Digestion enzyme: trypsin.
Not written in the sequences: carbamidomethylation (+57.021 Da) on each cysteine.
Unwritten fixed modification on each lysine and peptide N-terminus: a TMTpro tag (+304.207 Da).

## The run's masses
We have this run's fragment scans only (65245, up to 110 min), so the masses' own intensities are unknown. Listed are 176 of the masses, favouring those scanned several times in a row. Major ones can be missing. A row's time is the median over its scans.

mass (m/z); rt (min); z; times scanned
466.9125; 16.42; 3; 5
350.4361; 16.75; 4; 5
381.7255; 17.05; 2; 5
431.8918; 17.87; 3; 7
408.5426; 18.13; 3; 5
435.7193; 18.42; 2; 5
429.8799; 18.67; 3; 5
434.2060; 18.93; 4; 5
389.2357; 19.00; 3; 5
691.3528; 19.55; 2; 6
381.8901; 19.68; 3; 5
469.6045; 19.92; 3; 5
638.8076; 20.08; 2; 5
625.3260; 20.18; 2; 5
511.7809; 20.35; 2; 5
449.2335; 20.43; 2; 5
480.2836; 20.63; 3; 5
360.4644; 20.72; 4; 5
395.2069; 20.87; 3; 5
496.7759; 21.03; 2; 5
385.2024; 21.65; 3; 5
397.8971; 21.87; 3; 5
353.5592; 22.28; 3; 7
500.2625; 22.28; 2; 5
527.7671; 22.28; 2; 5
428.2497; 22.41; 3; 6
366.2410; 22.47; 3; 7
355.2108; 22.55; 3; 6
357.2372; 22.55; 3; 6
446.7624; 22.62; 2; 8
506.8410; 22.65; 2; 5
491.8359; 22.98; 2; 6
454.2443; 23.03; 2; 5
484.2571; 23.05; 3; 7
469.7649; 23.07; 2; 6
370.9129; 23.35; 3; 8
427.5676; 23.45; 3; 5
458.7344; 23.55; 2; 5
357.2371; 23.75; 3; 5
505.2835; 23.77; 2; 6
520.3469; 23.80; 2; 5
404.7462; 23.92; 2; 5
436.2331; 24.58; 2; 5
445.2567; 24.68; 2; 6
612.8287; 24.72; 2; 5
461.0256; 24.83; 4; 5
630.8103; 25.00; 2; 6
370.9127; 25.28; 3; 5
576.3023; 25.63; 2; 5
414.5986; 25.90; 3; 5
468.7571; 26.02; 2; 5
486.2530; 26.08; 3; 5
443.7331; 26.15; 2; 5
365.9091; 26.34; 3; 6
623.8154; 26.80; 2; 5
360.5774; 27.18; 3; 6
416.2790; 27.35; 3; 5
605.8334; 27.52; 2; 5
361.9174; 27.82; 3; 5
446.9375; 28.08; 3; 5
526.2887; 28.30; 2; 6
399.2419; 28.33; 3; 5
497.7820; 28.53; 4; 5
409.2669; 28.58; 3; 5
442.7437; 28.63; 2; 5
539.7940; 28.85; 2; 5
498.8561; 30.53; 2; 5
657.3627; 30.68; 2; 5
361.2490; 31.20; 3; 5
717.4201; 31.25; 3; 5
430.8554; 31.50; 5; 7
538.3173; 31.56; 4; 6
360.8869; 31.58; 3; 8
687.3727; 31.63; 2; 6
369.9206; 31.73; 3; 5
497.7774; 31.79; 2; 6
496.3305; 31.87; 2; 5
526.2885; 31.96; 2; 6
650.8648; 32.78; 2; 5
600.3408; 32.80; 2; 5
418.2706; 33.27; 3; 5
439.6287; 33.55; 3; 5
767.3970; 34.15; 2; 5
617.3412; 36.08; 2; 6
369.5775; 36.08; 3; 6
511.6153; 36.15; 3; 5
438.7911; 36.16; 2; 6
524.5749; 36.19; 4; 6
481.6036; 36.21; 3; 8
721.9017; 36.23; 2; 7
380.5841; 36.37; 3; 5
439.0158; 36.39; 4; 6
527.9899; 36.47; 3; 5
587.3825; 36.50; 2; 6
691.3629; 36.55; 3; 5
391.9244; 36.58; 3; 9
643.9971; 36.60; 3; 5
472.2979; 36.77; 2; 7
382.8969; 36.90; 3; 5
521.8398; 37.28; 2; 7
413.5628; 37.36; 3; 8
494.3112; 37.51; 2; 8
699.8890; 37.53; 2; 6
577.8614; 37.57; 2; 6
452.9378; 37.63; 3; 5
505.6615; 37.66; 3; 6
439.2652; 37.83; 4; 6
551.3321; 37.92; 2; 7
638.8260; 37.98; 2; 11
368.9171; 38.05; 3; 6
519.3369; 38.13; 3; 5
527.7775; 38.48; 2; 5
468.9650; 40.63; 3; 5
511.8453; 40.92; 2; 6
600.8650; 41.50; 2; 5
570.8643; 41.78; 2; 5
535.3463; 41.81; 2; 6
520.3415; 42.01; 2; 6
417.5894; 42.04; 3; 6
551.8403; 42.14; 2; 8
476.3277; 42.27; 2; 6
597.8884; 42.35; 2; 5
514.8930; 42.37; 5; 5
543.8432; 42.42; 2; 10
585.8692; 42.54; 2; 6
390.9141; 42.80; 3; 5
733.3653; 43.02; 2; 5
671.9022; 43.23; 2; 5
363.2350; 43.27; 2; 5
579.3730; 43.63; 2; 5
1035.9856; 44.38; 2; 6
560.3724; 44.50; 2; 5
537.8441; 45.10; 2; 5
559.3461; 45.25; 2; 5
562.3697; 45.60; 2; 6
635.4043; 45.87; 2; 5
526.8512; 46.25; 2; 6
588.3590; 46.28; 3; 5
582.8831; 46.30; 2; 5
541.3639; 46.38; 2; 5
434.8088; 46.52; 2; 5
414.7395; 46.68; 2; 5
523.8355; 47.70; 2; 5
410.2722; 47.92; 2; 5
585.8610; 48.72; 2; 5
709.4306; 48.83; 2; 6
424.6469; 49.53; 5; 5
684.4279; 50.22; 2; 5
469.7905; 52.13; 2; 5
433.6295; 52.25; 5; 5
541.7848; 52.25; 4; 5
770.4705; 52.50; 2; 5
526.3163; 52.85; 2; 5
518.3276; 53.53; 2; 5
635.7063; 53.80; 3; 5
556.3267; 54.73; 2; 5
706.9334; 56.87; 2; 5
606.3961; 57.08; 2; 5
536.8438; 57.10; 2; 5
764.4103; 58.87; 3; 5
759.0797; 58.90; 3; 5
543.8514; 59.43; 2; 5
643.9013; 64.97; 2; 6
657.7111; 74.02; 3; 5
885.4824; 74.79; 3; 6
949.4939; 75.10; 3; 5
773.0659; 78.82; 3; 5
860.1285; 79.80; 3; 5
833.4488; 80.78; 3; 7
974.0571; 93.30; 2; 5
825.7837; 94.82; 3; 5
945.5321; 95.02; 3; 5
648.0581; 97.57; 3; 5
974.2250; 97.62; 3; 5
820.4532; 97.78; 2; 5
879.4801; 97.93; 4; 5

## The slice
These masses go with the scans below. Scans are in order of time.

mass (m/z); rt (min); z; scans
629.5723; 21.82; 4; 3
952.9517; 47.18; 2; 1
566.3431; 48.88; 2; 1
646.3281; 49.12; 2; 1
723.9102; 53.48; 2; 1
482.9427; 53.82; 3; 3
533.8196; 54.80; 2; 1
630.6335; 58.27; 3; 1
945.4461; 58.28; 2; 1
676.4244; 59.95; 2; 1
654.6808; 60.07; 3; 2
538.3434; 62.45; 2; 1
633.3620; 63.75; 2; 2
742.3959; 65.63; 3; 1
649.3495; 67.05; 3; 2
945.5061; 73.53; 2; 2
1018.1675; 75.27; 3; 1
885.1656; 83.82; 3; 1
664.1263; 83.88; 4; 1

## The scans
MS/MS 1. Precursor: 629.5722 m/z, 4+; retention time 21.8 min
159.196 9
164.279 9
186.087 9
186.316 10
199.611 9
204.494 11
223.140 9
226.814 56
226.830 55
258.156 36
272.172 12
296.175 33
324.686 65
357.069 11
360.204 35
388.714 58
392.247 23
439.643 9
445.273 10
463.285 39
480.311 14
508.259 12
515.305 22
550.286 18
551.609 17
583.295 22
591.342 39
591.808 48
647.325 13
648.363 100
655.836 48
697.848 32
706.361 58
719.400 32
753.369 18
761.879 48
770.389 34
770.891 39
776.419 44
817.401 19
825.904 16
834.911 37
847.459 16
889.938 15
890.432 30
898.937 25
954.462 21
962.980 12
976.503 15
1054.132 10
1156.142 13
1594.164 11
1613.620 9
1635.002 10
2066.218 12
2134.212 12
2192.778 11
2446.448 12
Marked peaks: 648.363 -> b4; 706.361 -> y13++; 591.808 -> y11++; 655.836 -> y12++; 761.879 -> y14-NH3++; 776.419 -> b6; 463.285 -> b2; 770.891 -> y14++ 13C; 591.342 -> b3; 834.911 -> y15++; 258.156 -> y4++; 770.389 -> y14++; 697.848 -> y13-NH3++; 719.400 -> b5; 890.432 -> y17-NH3++; 898.937 -> y17++; 392.247 -> b1; 515.305 -> y4; 583.295 -> y11-NH3++; 954.462 -> y19-NH3++; 825.904 -> y15-H2O++; 847.459 -> b7; 889.938 -> y17-H2O++; 976.503 -> b8; 647.325 -> y12-NH3++; 272.172 -> y2; 445.273 -> b2-H2O; 186.087 -> int QG
Proposed sequence: SAQGAGAQ(+0.98)QTQGGGQRPDSRPR
ID confidence: high

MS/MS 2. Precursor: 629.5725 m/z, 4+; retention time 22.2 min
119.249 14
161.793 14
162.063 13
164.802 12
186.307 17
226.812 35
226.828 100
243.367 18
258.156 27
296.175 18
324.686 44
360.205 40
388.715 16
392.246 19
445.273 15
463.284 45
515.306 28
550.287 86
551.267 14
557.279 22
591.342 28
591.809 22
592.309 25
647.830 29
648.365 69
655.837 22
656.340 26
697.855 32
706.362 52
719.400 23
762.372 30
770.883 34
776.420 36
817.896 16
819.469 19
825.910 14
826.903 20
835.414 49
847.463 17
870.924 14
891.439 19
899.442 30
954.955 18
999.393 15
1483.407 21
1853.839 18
The same precursor as scan 1 and at about the same time. A modification may sit on another residue here, which would move the fragments between the two sites. Shared peaks include that scan's b5, b6, b7, y4, y4++, y11++, y12++ and y13++.
Marked peaks: 648.365 -> b4; 706.362 -> y13++; 463.284 -> b2; 776.420 -> b6; 770.883 -> y14++; 697.855 -> y13-NH3++; 762.372 -> y14-NH3++; 515.306 -> y4; 591.342 -> b3; 258.156 -> y4++; 656.340 -> y12++ 13C; 592.309 -> y11++ 13C; 719.400 -> b5; 591.809 -> y11++; 655.837 -> y12++; 819.469 -> a7; 392.246 -> b1; 847.463 -> b7; 445.273 -> b2-H2O; 825.910 -> y15-H2O++
Proposed sequence: SAQGAGAQQ(+0.98)TQGGGQRPDSRPR
ID confidence: fairly high
Lower-ranked matches: SAQGAGAQ(+0.98)QTQGGGQRPDSRPR [very low]

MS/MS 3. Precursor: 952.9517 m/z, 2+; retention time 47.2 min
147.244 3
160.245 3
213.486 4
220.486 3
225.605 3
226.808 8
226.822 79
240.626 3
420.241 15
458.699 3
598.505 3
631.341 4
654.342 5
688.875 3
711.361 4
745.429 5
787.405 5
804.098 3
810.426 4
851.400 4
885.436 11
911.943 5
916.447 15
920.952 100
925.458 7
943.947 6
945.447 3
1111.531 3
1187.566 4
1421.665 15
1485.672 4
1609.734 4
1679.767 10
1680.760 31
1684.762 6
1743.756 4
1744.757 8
Marked peaks: 920.952 -> p-CH4SO++; 420.241 -> b1; 916.447 -> y9-CH4SO; 1421.665 -> y14-CH4SO; 925.458 -> b6; 943.947 -> p-H2O++; 654.342 -> b3; 787.405 -> y8-CH4SO; 810.426 -> b5; 1187.566 -> y12-CH4SO; 711.361 -> b4; 1485.672 -> y14; 851.400 -> y8; 1111.531 -> b8
Proposed sequence: DYAGVDEGM(+15.99)NGLSTR
ID confidence: fairly high

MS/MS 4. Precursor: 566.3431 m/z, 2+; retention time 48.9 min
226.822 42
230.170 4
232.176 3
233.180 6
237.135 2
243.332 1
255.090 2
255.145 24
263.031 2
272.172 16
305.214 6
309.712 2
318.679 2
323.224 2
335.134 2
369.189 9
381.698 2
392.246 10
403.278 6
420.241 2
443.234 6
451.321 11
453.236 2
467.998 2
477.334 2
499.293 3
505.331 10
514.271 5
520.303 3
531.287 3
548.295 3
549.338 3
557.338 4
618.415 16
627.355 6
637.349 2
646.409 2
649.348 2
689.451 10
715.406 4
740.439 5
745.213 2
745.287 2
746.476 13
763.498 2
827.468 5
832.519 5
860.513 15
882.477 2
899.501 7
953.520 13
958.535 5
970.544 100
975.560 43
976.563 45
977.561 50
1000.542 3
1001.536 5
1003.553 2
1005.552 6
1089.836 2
Marked peaks: 255.145 -> y2-NH3; 618.415 -> b3; 272.172 -> y2; 860.513 -> b6; 746.476 -> b5; 689.451 -> b4; 392.246 -> b1; 505.331 -> b2; 369.189 -> y3-NH3; 305.214 -> tag ion; 627.355 -> y6; 443.234 -> y4; 832.519 -> a6; 514.271 -> y5; 740.439 -> y7; 557.338 -> p-H2O++; 477.334 -> a2
Proposed sequence: SLLAGNPR
ID confidence: high

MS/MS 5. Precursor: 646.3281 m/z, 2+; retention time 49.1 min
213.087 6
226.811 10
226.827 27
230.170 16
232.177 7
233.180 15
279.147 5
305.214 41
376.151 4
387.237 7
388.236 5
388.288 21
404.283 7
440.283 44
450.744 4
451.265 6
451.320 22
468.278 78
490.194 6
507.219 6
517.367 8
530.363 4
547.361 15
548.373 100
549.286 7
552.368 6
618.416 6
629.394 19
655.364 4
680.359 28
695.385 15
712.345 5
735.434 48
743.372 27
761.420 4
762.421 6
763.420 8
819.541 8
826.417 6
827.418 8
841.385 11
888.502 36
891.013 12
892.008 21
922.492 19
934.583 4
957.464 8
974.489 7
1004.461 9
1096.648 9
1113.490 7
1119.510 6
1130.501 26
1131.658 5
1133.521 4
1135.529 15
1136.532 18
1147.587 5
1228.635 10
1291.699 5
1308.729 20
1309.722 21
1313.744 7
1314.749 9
Marked peaks: 305.214 -> tag ion; 743.372 -> y5; 841.385 -> b4; 1004.461 -> b5; 549.286 -> b2; 451.265 -> y3; 712.345 -> b3
Proposed sequence: EDYEYIR
ID confidence: fairly high

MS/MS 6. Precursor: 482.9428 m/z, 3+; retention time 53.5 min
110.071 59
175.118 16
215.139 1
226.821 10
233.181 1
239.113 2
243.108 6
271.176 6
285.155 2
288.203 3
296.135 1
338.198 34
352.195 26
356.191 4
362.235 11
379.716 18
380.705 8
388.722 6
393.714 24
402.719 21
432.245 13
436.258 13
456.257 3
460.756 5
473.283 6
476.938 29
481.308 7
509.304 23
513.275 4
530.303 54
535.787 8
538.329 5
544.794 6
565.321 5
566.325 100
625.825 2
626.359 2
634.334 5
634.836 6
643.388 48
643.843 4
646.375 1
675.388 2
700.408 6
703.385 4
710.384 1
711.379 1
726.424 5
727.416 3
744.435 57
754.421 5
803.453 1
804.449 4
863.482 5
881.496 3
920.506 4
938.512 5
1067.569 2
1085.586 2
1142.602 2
Marked peaks: 566.325 -> b3; 110.071 -> immonium H; 744.435 -> y7; 530.303 -> y5; 643.388 -> y6; 476.938 -> p-H2O+++; 352.195 -> b4++; 393.714 -> b5-H2O++; 509.304 -> b2; 402.719 -> b5++; 175.118 -> y1; 432.245 -> y8-H2O++; 362.235 -> b1; 535.787 -> b8-H2O++; 481.308 -> a2; 544.794 -> b8++; 243.108 -> int GNA; 473.283 -> y4; 271.176 -> y2-NH3; 938.512 -> y9; 460.756 -> y9-H2O++; 538.329 -> a3; 726.424 -> y7-H2O; 863.482 -> y8-H2O; 703.385 -> b4; 356.191 -> int LGNA; 920.506 -> y9-H2O; 513.275 -> y5-NH3; 881.496 -> y8; 456.257 -> y4-NH3; 288.203 -> y2; 727.416 -> y7-NH3; 626.359 -> y6-NH3; 1085.586 -> y10; 675.388 -> a4; 1067.569 -> y10-H2O; 239.113 -> int HT; 285.155 -> int LGN; 215.139 -> int TL; 296.135 -> int GHT
Proposed sequence: GFGHTLGNALR
ID confidence: high

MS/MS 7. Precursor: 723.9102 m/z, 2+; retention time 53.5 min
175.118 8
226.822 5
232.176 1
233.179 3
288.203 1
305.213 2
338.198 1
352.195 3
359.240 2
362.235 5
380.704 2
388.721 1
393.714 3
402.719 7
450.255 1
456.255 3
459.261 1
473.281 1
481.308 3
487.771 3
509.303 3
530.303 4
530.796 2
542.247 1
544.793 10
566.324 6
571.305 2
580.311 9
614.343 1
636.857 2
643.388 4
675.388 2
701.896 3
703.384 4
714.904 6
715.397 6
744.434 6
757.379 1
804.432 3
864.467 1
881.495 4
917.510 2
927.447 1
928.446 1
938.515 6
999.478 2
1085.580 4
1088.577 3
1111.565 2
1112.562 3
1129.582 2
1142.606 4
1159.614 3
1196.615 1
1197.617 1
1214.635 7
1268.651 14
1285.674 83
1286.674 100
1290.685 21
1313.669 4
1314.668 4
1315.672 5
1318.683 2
The same neutral mass as scan 6, in a different charge state and at about the same time. The peaks in common include scan 6's y2, y4, y5, y6, y7, y8, y9 and y10.
Marked peaks: 544.793 -> b8++; 580.311 -> b9++; 175.118 -> y1; 402.719 -> b5++; 938.515 -> y9; 715.397 -> p-NH3++; 744.434 -> y7; 566.324 -> b3; 714.904 -> p-H2O++; 362.235 -> b1; 703.384 -> b4; 881.495 -> y8; 1085.580 -> y10; 530.303 -> y5; 643.388 -> y6; 1159.614 -> b9; 487.771 -> b7++; 509.303 -> b2; 804.432 -> b5; 393.714 -> b5-H2O++; 1088.577 -> b8; 481.308 -> a2; 352.195 -> int HTL; 456.255 -> y4-NH3; 675.388 -> a4; 571.305 -> b9-H2O++; 917.510 -> b6; 359.240 -> y3; 305.213 -> tag ion; 636.857 -> b10++; 450.255 -> b6-H2O++; 459.261 -> b6++; 288.203 -> y2; 473.281 -> y4; 864.467 -> y8-NH3
Proposed sequence: GFGHTLGNALR
ID confidence: high

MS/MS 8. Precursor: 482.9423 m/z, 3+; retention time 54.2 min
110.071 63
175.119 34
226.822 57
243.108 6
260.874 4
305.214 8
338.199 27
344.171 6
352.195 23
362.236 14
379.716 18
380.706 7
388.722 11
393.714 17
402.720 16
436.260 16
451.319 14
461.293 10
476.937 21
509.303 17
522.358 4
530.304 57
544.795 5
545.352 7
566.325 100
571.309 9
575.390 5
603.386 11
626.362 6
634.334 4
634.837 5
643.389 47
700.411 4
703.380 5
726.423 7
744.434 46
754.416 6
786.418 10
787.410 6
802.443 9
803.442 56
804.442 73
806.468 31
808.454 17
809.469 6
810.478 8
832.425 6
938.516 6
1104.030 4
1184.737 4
The same neutral mass as scan 7, in a different charge state. The peaks in common include that scan's b4, b5++, b8++, y1, y5, y6, y7 and y9.
Marked peaks: 566.325 -> b3; 110.071 -> immonium H; 530.304 -> y5; 643.389 -> y6; 744.434 -> y7; 175.119 -> y1; 352.195 -> b4++; 476.937 -> p-H2O+++; 393.714 -> b5-H2O++; 509.303 -> b2; 402.720 -> b5++; 362.236 -> b1; 786.418 -> b5-H2O; 571.309 -> b9-H2O++; 305.214 -> tag ion; 726.423 -> y7-H2O; 243.108 -> int GNA; 626.362 -> y6-NH3; 938.516 -> y9; 703.380 -> b4; 544.795 -> b8++
Proposed sequence: GFGHTLGNALR
ID confidence: high

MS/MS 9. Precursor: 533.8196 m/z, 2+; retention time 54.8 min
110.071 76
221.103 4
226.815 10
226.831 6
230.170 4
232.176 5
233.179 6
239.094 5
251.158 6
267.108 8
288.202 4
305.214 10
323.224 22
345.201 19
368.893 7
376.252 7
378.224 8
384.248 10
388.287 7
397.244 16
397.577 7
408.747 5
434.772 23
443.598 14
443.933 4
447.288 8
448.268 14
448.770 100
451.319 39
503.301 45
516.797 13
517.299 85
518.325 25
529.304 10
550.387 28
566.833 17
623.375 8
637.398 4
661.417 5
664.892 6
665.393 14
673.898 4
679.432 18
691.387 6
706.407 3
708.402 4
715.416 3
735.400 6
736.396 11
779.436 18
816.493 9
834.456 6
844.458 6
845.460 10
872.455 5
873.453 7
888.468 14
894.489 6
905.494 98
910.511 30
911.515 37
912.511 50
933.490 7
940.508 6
Marked peaks: 518.325 -> b3; 779.436 -> b5; 665.393 -> b4; 305.214 -> tag ion; 447.288 -> b2; 376.252 -> b1; 691.387 -> y6; 288.202 -> y2; 637.398 -> a4
Proposed sequence: AAAFNIR
ID confidence: fairly high

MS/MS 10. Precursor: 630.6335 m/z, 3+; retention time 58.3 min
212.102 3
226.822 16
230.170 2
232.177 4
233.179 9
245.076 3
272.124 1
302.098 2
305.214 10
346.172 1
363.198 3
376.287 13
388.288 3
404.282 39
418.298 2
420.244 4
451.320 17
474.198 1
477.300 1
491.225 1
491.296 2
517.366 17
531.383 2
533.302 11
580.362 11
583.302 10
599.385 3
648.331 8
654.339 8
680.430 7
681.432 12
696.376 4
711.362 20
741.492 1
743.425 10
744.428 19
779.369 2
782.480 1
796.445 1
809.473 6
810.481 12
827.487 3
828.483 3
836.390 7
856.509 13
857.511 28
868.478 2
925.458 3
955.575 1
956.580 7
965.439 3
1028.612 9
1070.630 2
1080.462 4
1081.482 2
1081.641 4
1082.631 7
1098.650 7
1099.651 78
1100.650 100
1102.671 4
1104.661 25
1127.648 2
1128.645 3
Against scan 3, this peptide measures about 15.01 Da lighter. Recurring here: that scan's b1, b3, b4 and b6. Moved by the same mass: that scan's y8 to 836.390.
Marked peaks: 711.362 -> b4; 533.302 -> y5; 305.214 -> tag ion; 583.302 -> b2; 648.331 -> y6; 654.339 -> b3; 836.390 -> y8; 1080.462 -> y10; 420.244 -> b1; 925.458 -> b6; 363.198 -> y3; 965.439 -> y9; 779.369 -> y7; 346.172 -> y3-NH3
Proposed sequence: DYAGVDEGMN(+0.98)GLSTR
ID confidence: fairly high

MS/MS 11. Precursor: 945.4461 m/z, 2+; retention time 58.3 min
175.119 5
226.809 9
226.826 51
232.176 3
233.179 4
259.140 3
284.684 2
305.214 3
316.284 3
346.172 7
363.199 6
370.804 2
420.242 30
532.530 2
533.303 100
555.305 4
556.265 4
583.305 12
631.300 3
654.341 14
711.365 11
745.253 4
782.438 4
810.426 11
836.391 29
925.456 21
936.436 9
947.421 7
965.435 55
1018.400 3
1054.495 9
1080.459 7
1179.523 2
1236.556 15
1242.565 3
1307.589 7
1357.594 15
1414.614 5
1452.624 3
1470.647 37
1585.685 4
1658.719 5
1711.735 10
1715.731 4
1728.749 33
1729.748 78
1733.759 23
The same neutral mass as scan 10, in a different charge state and at about the same time. The peaks in common include scan 10's b3, b4, b6, y3, y5, y8, y9 and y10.
Marked peaks: 533.303 -> y5; 965.435 -> y9; 1470.647 -> y14; 420.242 -> b1; 836.391 -> y8; 925.456 -> b6; 1357.594 -> b10; 1236.556 -> y12; 654.341 -> b3; 583.305 -> b2; 810.426 -> b5; 711.365 -> b4; 936.436 -> p-H2O++; 1054.495 -> b7; 1080.459 -> y10; 947.421 -> y9-H2O; 1307.589 -> y13; 346.172 -> y3-NH3; 363.199 -> y3; 1414.614 -> b11; 175.119 -> y1; 782.438 -> a5; 555.305 -> a2; 1242.565 -> b9; 259.140 -> y2-NH3; 305.214 -> tag ion; 1452.624 -> y14-H2O; 631.300 -> y6-NH3; 1179.523 -> y11
Proposed sequence: DYAGVDEGMN(+0.98)GLSTR
ID confidence: high

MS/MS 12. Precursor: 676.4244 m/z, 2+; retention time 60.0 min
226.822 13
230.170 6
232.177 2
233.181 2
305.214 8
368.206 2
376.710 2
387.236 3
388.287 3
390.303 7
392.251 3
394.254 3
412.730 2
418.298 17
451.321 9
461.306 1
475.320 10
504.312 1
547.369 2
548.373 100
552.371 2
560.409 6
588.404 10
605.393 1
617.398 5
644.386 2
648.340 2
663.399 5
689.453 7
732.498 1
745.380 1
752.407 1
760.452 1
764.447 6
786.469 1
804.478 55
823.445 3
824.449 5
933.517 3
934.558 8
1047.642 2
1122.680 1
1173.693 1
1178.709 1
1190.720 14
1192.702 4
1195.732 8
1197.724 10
Marked peaks: 548.373 -> y2; 804.478 -> b5; 418.298 -> b1; 588.404 -> b3; 475.320 -> b2; 451.321 -> y1; 934.558 -> y6; 305.214 -> tag ion; 390.303 -> a1; 689.453 -> b4; 764.447 -> y4; 560.409 -> a3; 663.399 -> y3; 786.469 -> b5-H2O
Proposed sequence: LGITDPK
ID confidence: high

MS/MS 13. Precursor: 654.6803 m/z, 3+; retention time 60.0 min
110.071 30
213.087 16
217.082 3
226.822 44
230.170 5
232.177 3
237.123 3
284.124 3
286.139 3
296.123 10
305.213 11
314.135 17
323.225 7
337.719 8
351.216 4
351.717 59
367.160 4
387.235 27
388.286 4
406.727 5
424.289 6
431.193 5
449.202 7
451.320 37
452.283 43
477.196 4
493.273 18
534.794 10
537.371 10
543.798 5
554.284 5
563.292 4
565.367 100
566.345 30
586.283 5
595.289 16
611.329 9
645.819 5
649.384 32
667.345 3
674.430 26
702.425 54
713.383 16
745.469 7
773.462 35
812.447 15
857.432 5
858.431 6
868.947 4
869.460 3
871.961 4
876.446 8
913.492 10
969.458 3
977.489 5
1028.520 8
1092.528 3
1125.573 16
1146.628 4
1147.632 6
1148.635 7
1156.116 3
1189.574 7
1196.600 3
Marked peaks: 565.367 -> b2; 351.717 -> b3++; 702.425 -> b3; 452.283 -> b1; 451.320 -> y1; 773.462 -> b4; 649.384 -> y3-CH4SO; 110.071 -> immonium H; 566.345 -> y2; 387.235 -> b4++; 674.430 -> a3; 493.273 -> b6++; 314.135 -> int PDT; 1125.573 -> y7-CH4SO; 713.383 -> y3; 595.289 -> y7++; 213.087 -> int PD; 812.447 -> y4-CH4SO; 305.213 -> tag ion; 296.123 -> int PDT-H2O; 537.371 -> a2; 913.492 -> y5-CH4SO; 534.794 -> b7-H2O++; 876.446 -> y4; 1028.520 -> y6-CH4SO; 745.469 -> a4; 1189.574 -> y7; 424.289 -> a1; 858.431 -> y4-H2O; 977.489 -> y5; 586.283 -> y7-H2O++; 543.798 -> b7++; 477.196 -> int PDTY; 563.292 -> y7-CH4SO++; 217.082 -> int DT; 284.124 -> int APD; 1092.528 -> y6
Proposed sequence: FLHAPDTYM(+15.99)DK
ID confidence: high

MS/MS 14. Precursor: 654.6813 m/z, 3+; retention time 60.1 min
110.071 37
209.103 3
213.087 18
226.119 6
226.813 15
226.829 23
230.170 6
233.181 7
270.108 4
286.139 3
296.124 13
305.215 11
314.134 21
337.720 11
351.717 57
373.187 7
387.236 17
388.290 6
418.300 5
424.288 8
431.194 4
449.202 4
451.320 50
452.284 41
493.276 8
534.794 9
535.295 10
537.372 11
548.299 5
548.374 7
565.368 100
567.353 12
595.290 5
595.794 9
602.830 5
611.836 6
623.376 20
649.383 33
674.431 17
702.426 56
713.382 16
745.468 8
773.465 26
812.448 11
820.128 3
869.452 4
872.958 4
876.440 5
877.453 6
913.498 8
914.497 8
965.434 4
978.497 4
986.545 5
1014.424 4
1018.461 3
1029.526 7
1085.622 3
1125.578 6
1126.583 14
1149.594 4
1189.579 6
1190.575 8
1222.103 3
Same precursor as scan 13 and at about the same time. Recurring here: scan 13's b4, b4++, b6++, y1, y3, y4, y7 and y7++.
Marked peaks: 565.368 -> b2; 351.717 -> b3++; 702.426 -> b3; 451.320 -> y1; 452.284 -> b1; 110.071 -> immonium H; 649.383 -> y3-CH4SO; 773.465 -> b4; 314.134 -> int PDT; 213.087 -> int PD; 674.431 -> a3; 387.236 -> b4++; 713.382 -> y3; 296.124 -> int PDT-H2O; 812.448 -> y4-CH4SO; 305.215 -> tag ion; 537.372 -> a2; 535.295 -> b7-H2O++ 13C; 534.794 -> b7-H2O++; 493.276 -> b6++; 914.497 -> y5-CH4SO 13C; 1190.575 -> y7 13C; 424.288 -> a1; 745.468 -> a4; 913.498 -> y5-CH4SO; 1189.579 -> y7; 1125.578 -> y7-CH4SO; 876.440 -> y4; 595.290 -> y7++; 209.103 -> int HA
Proposed sequence: FLHAPDTYM(+15.99)DK
ID confidence: high

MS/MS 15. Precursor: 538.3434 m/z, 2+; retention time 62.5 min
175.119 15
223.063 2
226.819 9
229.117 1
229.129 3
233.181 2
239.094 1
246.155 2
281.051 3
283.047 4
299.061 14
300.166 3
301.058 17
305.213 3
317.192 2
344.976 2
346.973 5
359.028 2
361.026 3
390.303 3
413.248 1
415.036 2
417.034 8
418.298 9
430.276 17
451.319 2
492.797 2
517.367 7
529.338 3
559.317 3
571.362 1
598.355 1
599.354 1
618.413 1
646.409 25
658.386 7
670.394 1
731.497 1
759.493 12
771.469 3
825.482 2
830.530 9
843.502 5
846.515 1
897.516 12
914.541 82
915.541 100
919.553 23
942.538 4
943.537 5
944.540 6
Marked peaks: 646.409 -> b3; 430.276 -> y4; 175.119 -> y1; 759.493 -> b4; 830.530 -> b5; 418.298 -> b1; 658.386 -> y6; 517.367 -> b2; 229.129 -> y2-NH3; 305.213 -> tag ion; 300.166 -> y3-NH3; 559.317 -> y5; 529.338 -> p-H2O++; 390.303 -> a1; 317.192 -> y3; 246.155 -> y2; 413.248 -> y4-NH3; 618.413 -> a3; 731.497 -> a4
Proposed sequence: LVELAAR
ID confidence: high

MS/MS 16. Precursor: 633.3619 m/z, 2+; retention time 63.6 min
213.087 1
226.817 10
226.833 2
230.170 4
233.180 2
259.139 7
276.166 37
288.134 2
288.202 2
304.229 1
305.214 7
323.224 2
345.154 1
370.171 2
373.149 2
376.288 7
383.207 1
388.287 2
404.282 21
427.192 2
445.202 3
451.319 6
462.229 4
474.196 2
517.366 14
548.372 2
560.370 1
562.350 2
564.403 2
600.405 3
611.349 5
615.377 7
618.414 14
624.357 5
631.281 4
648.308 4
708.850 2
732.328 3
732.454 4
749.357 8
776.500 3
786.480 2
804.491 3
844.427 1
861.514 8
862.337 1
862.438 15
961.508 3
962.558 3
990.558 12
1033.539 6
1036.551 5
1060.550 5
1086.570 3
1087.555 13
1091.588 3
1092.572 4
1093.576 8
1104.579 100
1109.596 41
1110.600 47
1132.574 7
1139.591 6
Marked peaks: 276.166 -> y2; 404.282 -> b1; 862.438 -> y7; 517.366 -> b2; 618.414 -> b3; 990.558 -> b6; 861.514 -> b5; 749.357 -> y6; 376.288 -> a1; 259.139 -> y2-NH3; 305.214 -> tag ion; 624.357 -> p-H2O++; 462.229 -> y4; 648.308 -> y5; 631.281 -> y5-NH3; 732.328 -> y6-NH3; 776.500 -> a4; 600.405 -> b3-H2O; 804.491 -> b4; 445.202 -> y4-NH3; 962.558 -> a6; 474.196 -> int TWGE; 373.149 -> int WGE; 786.480 -> b4-H2O; 844.427 -> y7-H2O; 345.154 -> int TWG
Proposed sequence: VITWGETR
ID confidence: high

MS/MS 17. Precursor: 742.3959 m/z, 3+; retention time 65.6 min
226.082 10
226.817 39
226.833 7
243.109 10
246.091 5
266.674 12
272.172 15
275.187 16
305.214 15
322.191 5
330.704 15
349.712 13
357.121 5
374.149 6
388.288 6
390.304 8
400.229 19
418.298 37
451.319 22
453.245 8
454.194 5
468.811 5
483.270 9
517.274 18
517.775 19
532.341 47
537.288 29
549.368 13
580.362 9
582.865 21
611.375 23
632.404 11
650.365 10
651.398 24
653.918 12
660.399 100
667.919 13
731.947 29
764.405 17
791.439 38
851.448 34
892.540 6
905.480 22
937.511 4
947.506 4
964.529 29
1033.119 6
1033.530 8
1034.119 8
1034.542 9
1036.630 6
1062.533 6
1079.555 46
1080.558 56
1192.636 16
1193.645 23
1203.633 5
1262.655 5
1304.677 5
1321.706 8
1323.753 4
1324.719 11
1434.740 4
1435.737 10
Marked peaks: 660.399 -> b3; 1080.558 -> y9 13C; 532.341 -> b2; 1079.555 -> y9; 791.439 -> b4; 418.298 -> b1; 851.448 -> y7; 537.288 -> y4; 964.529 -> y8; 1193.645 -> y10 13C; 905.480 -> b5; 400.229 -> y3; 764.405 -> y6; 1192.636 -> y10; 305.214 -> tag ion; 272.172 -> y2; 632.404 -> a3; 650.365 -> y5; 243.109 -> int NQ; 390.304 -> a1; 1033.530 -> b6; 1062.533 -> y9-NH3; 374.149 -> int NQM; 246.091 -> int MN; 1434.740 -> y12; 947.506 -> y8-NH3
Proposed sequence: LNQMNQLDLSNLHQRP
ID confidence: high

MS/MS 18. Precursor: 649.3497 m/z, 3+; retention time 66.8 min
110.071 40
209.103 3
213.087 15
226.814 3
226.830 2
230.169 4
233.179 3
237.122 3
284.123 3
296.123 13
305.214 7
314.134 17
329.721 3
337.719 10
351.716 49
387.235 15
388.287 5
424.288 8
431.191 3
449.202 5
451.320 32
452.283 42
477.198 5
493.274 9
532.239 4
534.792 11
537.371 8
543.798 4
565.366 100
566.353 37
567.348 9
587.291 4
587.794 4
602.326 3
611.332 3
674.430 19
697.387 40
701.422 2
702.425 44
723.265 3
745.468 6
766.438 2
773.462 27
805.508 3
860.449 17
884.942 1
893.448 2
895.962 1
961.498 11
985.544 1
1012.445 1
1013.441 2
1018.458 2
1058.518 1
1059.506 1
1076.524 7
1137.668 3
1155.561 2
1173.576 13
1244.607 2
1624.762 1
Relative to scan 13, this peptide measures about 15.99 Da lighter. Shared peaks include scan 13's b2, b3, b3++, b4, b4++, b6++, b7++ and y1. Moved by the same mass: that scan's y3 to 697.387, y4 to 860.449, y5 to 961.498, y6 to 1076.524, y7 to 1173.576.
Marked peaks: 565.366 -> b2; 351.716 -> b3++; 702.425 -> b3; 452.283 -> b1; 110.071 -> immonium H; 697.387 -> y3; 451.320 -> y1; 773.462 -> b4; 674.430 -> a3; 314.134 -> int PDT; 860.449 -> y4; 387.235 -> b4++; 213.087 -> int PD; 1173.576 -> y7; 296.123 -> int PDT-H2O; 534.792 -> b7-H2O++; 961.498 -> y5; 493.274 -> b6++; 537.371 -> a2; 424.288 -> a1; 305.214 -> tag ion; 1076.524 -> y6; 745.468 -> a4; 477.198 -> int PDTY; 587.794 -> y7++ 13C; 587.291 -> y7++; 543.798 -> b7++; 209.103 -> int HA; 723.265 -> int PDTYMD; 284.123 -> int APD; 1244.607 -> y8; 1155.561 -> y7-H2O; 985.544 -> b6; 1058.518 -> y6-H2O; 1059.506 -> y6-NH3
Proposed sequence: FLHAPDTYMDK
ID confidence: high

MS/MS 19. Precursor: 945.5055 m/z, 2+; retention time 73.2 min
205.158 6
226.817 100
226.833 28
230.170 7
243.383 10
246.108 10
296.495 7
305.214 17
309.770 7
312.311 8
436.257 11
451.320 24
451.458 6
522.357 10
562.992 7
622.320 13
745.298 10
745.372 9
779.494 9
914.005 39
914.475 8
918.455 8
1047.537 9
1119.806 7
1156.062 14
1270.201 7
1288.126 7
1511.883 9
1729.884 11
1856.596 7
Marked peaks: -
Proposed sequence: none found

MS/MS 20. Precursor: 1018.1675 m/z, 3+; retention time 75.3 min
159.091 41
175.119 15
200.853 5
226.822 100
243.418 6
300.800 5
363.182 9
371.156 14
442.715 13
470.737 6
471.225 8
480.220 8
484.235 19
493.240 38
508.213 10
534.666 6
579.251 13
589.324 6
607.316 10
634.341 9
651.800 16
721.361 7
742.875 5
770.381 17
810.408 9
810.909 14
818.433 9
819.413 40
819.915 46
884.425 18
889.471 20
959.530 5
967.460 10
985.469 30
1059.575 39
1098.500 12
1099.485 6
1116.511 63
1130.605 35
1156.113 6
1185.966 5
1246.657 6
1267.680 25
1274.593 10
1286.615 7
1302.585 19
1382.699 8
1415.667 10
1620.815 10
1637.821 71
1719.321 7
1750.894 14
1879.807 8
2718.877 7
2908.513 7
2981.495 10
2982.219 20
Marked peaks: 1637.821 -> y16; 1116.511 -> b7; 819.915 -> y16++ 13C; 159.091 -> immonium W; 819.413 -> y16++; 1059.575 -> y10; 1130.605 -> y11; 985.469 -> b6; 1267.680 -> y12; 889.471 -> y8; 1302.585 -> b8; 884.425 -> b5; 770.381 -> b4; 175.119 -> y1; 371.156 -> int PGTD; 810.909 -> y16-NH3++; 1750.894 -> y17; 579.251 -> int PGTDHA; 1098.500 -> b7-H2O; 508.213 -> int PGTDH; 1415.667 -> b9; 607.316 -> b3; 967.460 -> b6-H2O; 1274.593 -> a8; 818.433 -> y7; 810.408 -> y16-H2O++; 634.341 -> y12++; 1382.699 -> y13; 1099.485 -> b7-NH3; 589.324 -> y5
Proposed sequence: MNGYNTMWLPGTDHAGIATQSVVER
ID confidence: high

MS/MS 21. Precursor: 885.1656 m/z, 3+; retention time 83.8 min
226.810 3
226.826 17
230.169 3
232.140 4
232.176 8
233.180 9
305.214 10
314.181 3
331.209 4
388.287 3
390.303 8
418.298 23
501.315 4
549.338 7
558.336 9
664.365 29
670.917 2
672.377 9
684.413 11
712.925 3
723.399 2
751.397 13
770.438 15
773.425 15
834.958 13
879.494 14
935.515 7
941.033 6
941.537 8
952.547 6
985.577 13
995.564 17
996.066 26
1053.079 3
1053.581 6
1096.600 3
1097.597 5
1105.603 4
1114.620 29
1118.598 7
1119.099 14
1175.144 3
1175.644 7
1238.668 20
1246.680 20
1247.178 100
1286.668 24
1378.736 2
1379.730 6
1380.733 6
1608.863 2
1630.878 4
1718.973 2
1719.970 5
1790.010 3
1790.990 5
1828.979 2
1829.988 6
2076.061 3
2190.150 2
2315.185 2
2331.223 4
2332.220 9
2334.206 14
Marked peaks: 1114.620 -> y11; 664.365 -> b3; 996.066 -> y17++ 13C; 1286.668 -> y13; 418.298 -> b1; 995.564 -> y17++; 773.425 -> y8; 770.438 -> b9++; 1119.099 -> y19++ 13C; 879.494 -> p-NH3+++; 751.397 -> b4; 834.958 -> b10++; 985.577 -> y10; 684.413 -> b7++; 305.214 -> tag ion; 672.377 -> y7; 558.336 -> y6; 941.537 -> b12++ 13C; 390.303 -> a1; 1118.598 -> y19++; 935.515 -> b6; 549.338 -> b2; 941.033 -> b12++; 1053.581 -> y18++ 13C; 1097.597 -> y11-NH3; 1719.970 -> y14 13C; 232.140 -> y2; 331.209 -> y3; 501.315 -> y5; 1105.603 -> b16++; 712.925 -> b8++; 1053.079 -> y18++; 1790.010 -> y15; 1096.600 -> y11-H2O; 314.181 -> y3-NH3; 1718.973 -> y14; 723.399 -> a4
Proposed sequence: LMDSIAKGDEVLTNGGLVGR
ID confidence: high

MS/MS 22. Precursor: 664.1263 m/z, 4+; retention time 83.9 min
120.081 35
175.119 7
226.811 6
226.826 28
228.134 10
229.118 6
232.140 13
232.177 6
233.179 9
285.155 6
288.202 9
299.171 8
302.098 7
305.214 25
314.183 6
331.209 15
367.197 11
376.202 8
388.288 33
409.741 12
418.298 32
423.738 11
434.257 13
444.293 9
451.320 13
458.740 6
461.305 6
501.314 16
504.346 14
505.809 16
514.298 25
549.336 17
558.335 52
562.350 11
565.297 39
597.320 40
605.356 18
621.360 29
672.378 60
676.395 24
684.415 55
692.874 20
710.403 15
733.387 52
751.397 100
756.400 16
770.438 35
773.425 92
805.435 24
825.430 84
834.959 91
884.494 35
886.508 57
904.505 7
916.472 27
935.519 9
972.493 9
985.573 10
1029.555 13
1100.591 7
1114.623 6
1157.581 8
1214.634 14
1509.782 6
Same neutral mass as scan 21, in a different charge state and at about the same time. Shared peaks include that scan's y2, y3, y5, y6, y7, y8, y10 and y11.
Marked peaks: 751.397 -> b4; 773.425 -> y8; 834.959 -> b10++; 672.378 -> y7; 886.508 -> y9; 684.415 -> b7++; 558.335 -> y6; 733.387 -> b4-H2O; 884.494 -> b11++; 770.438 -> b9++; 418.298 -> b1; 305.214 -> tag ion; 676.395 -> int AKGD; 605.356 -> int KGD; 549.336 -> b2; 501.314 -> y5; 756.400 -> y8-NH3; 331.209 -> y3; 504.346 -> int AK; 232.140 -> y2; 228.134 -> int GGL; 985.573 -> y10; 935.519 -> b6; 444.293 -> y4; 175.119 -> y1; 302.098 -> int GDE; 229.118 -> int EV; 1114.623 -> y11; 314.183 -> y3-NH3
Proposed sequence: LMDSIAKGDEVLTNGGLVGR
ID confidence: high
Probable co-eluting peptide: EYIDFAGGIAVNALGHAHPELR (4+), giving 288.202 -> y2; 514.298 -> y4; 597.320 -> b2; 710.403 -> b3; 825.430 -> b4; 916.472 -> y8; 972.493 -> b5; 1029.555 -> y9; 1100.591 -> y10; 1157.581 -> b8; 1214.634 -> y11

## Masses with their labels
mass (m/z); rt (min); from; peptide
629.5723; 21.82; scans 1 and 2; SAQGAGAQ(+0.98)QTQGGGQRPDSRPR
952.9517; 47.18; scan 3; DYAGVDEGM(+15.99)NGLSTR
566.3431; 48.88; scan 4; SLLAGNPR
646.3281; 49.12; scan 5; EDYEYIR
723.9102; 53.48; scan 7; GFGHTLGNALR
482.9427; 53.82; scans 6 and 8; GFGHTLGNALR
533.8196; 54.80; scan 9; AAAFNIR
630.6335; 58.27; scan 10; DYAGVDEGMN(+0.98)GLSTR
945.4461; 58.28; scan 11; DYAGVDEGMN(+0.98)GLSTR
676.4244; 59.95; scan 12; LGITDPK
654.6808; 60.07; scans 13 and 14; FLHAPDTYM(+15.99)DK
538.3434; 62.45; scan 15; LVELAAR
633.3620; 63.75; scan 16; VITWGETR
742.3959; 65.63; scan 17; LNQMNQLDLSNLHQRP
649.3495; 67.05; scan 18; FLHAPDTYMDK
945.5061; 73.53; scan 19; not assigned
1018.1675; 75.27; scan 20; MNGYNTMWLPGTDHAGIATQSVVER
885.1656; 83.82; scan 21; LMDSIAKGDEVLTNGGLVGR
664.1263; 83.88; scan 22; LMDSIAKGDEVLTNGGLVGR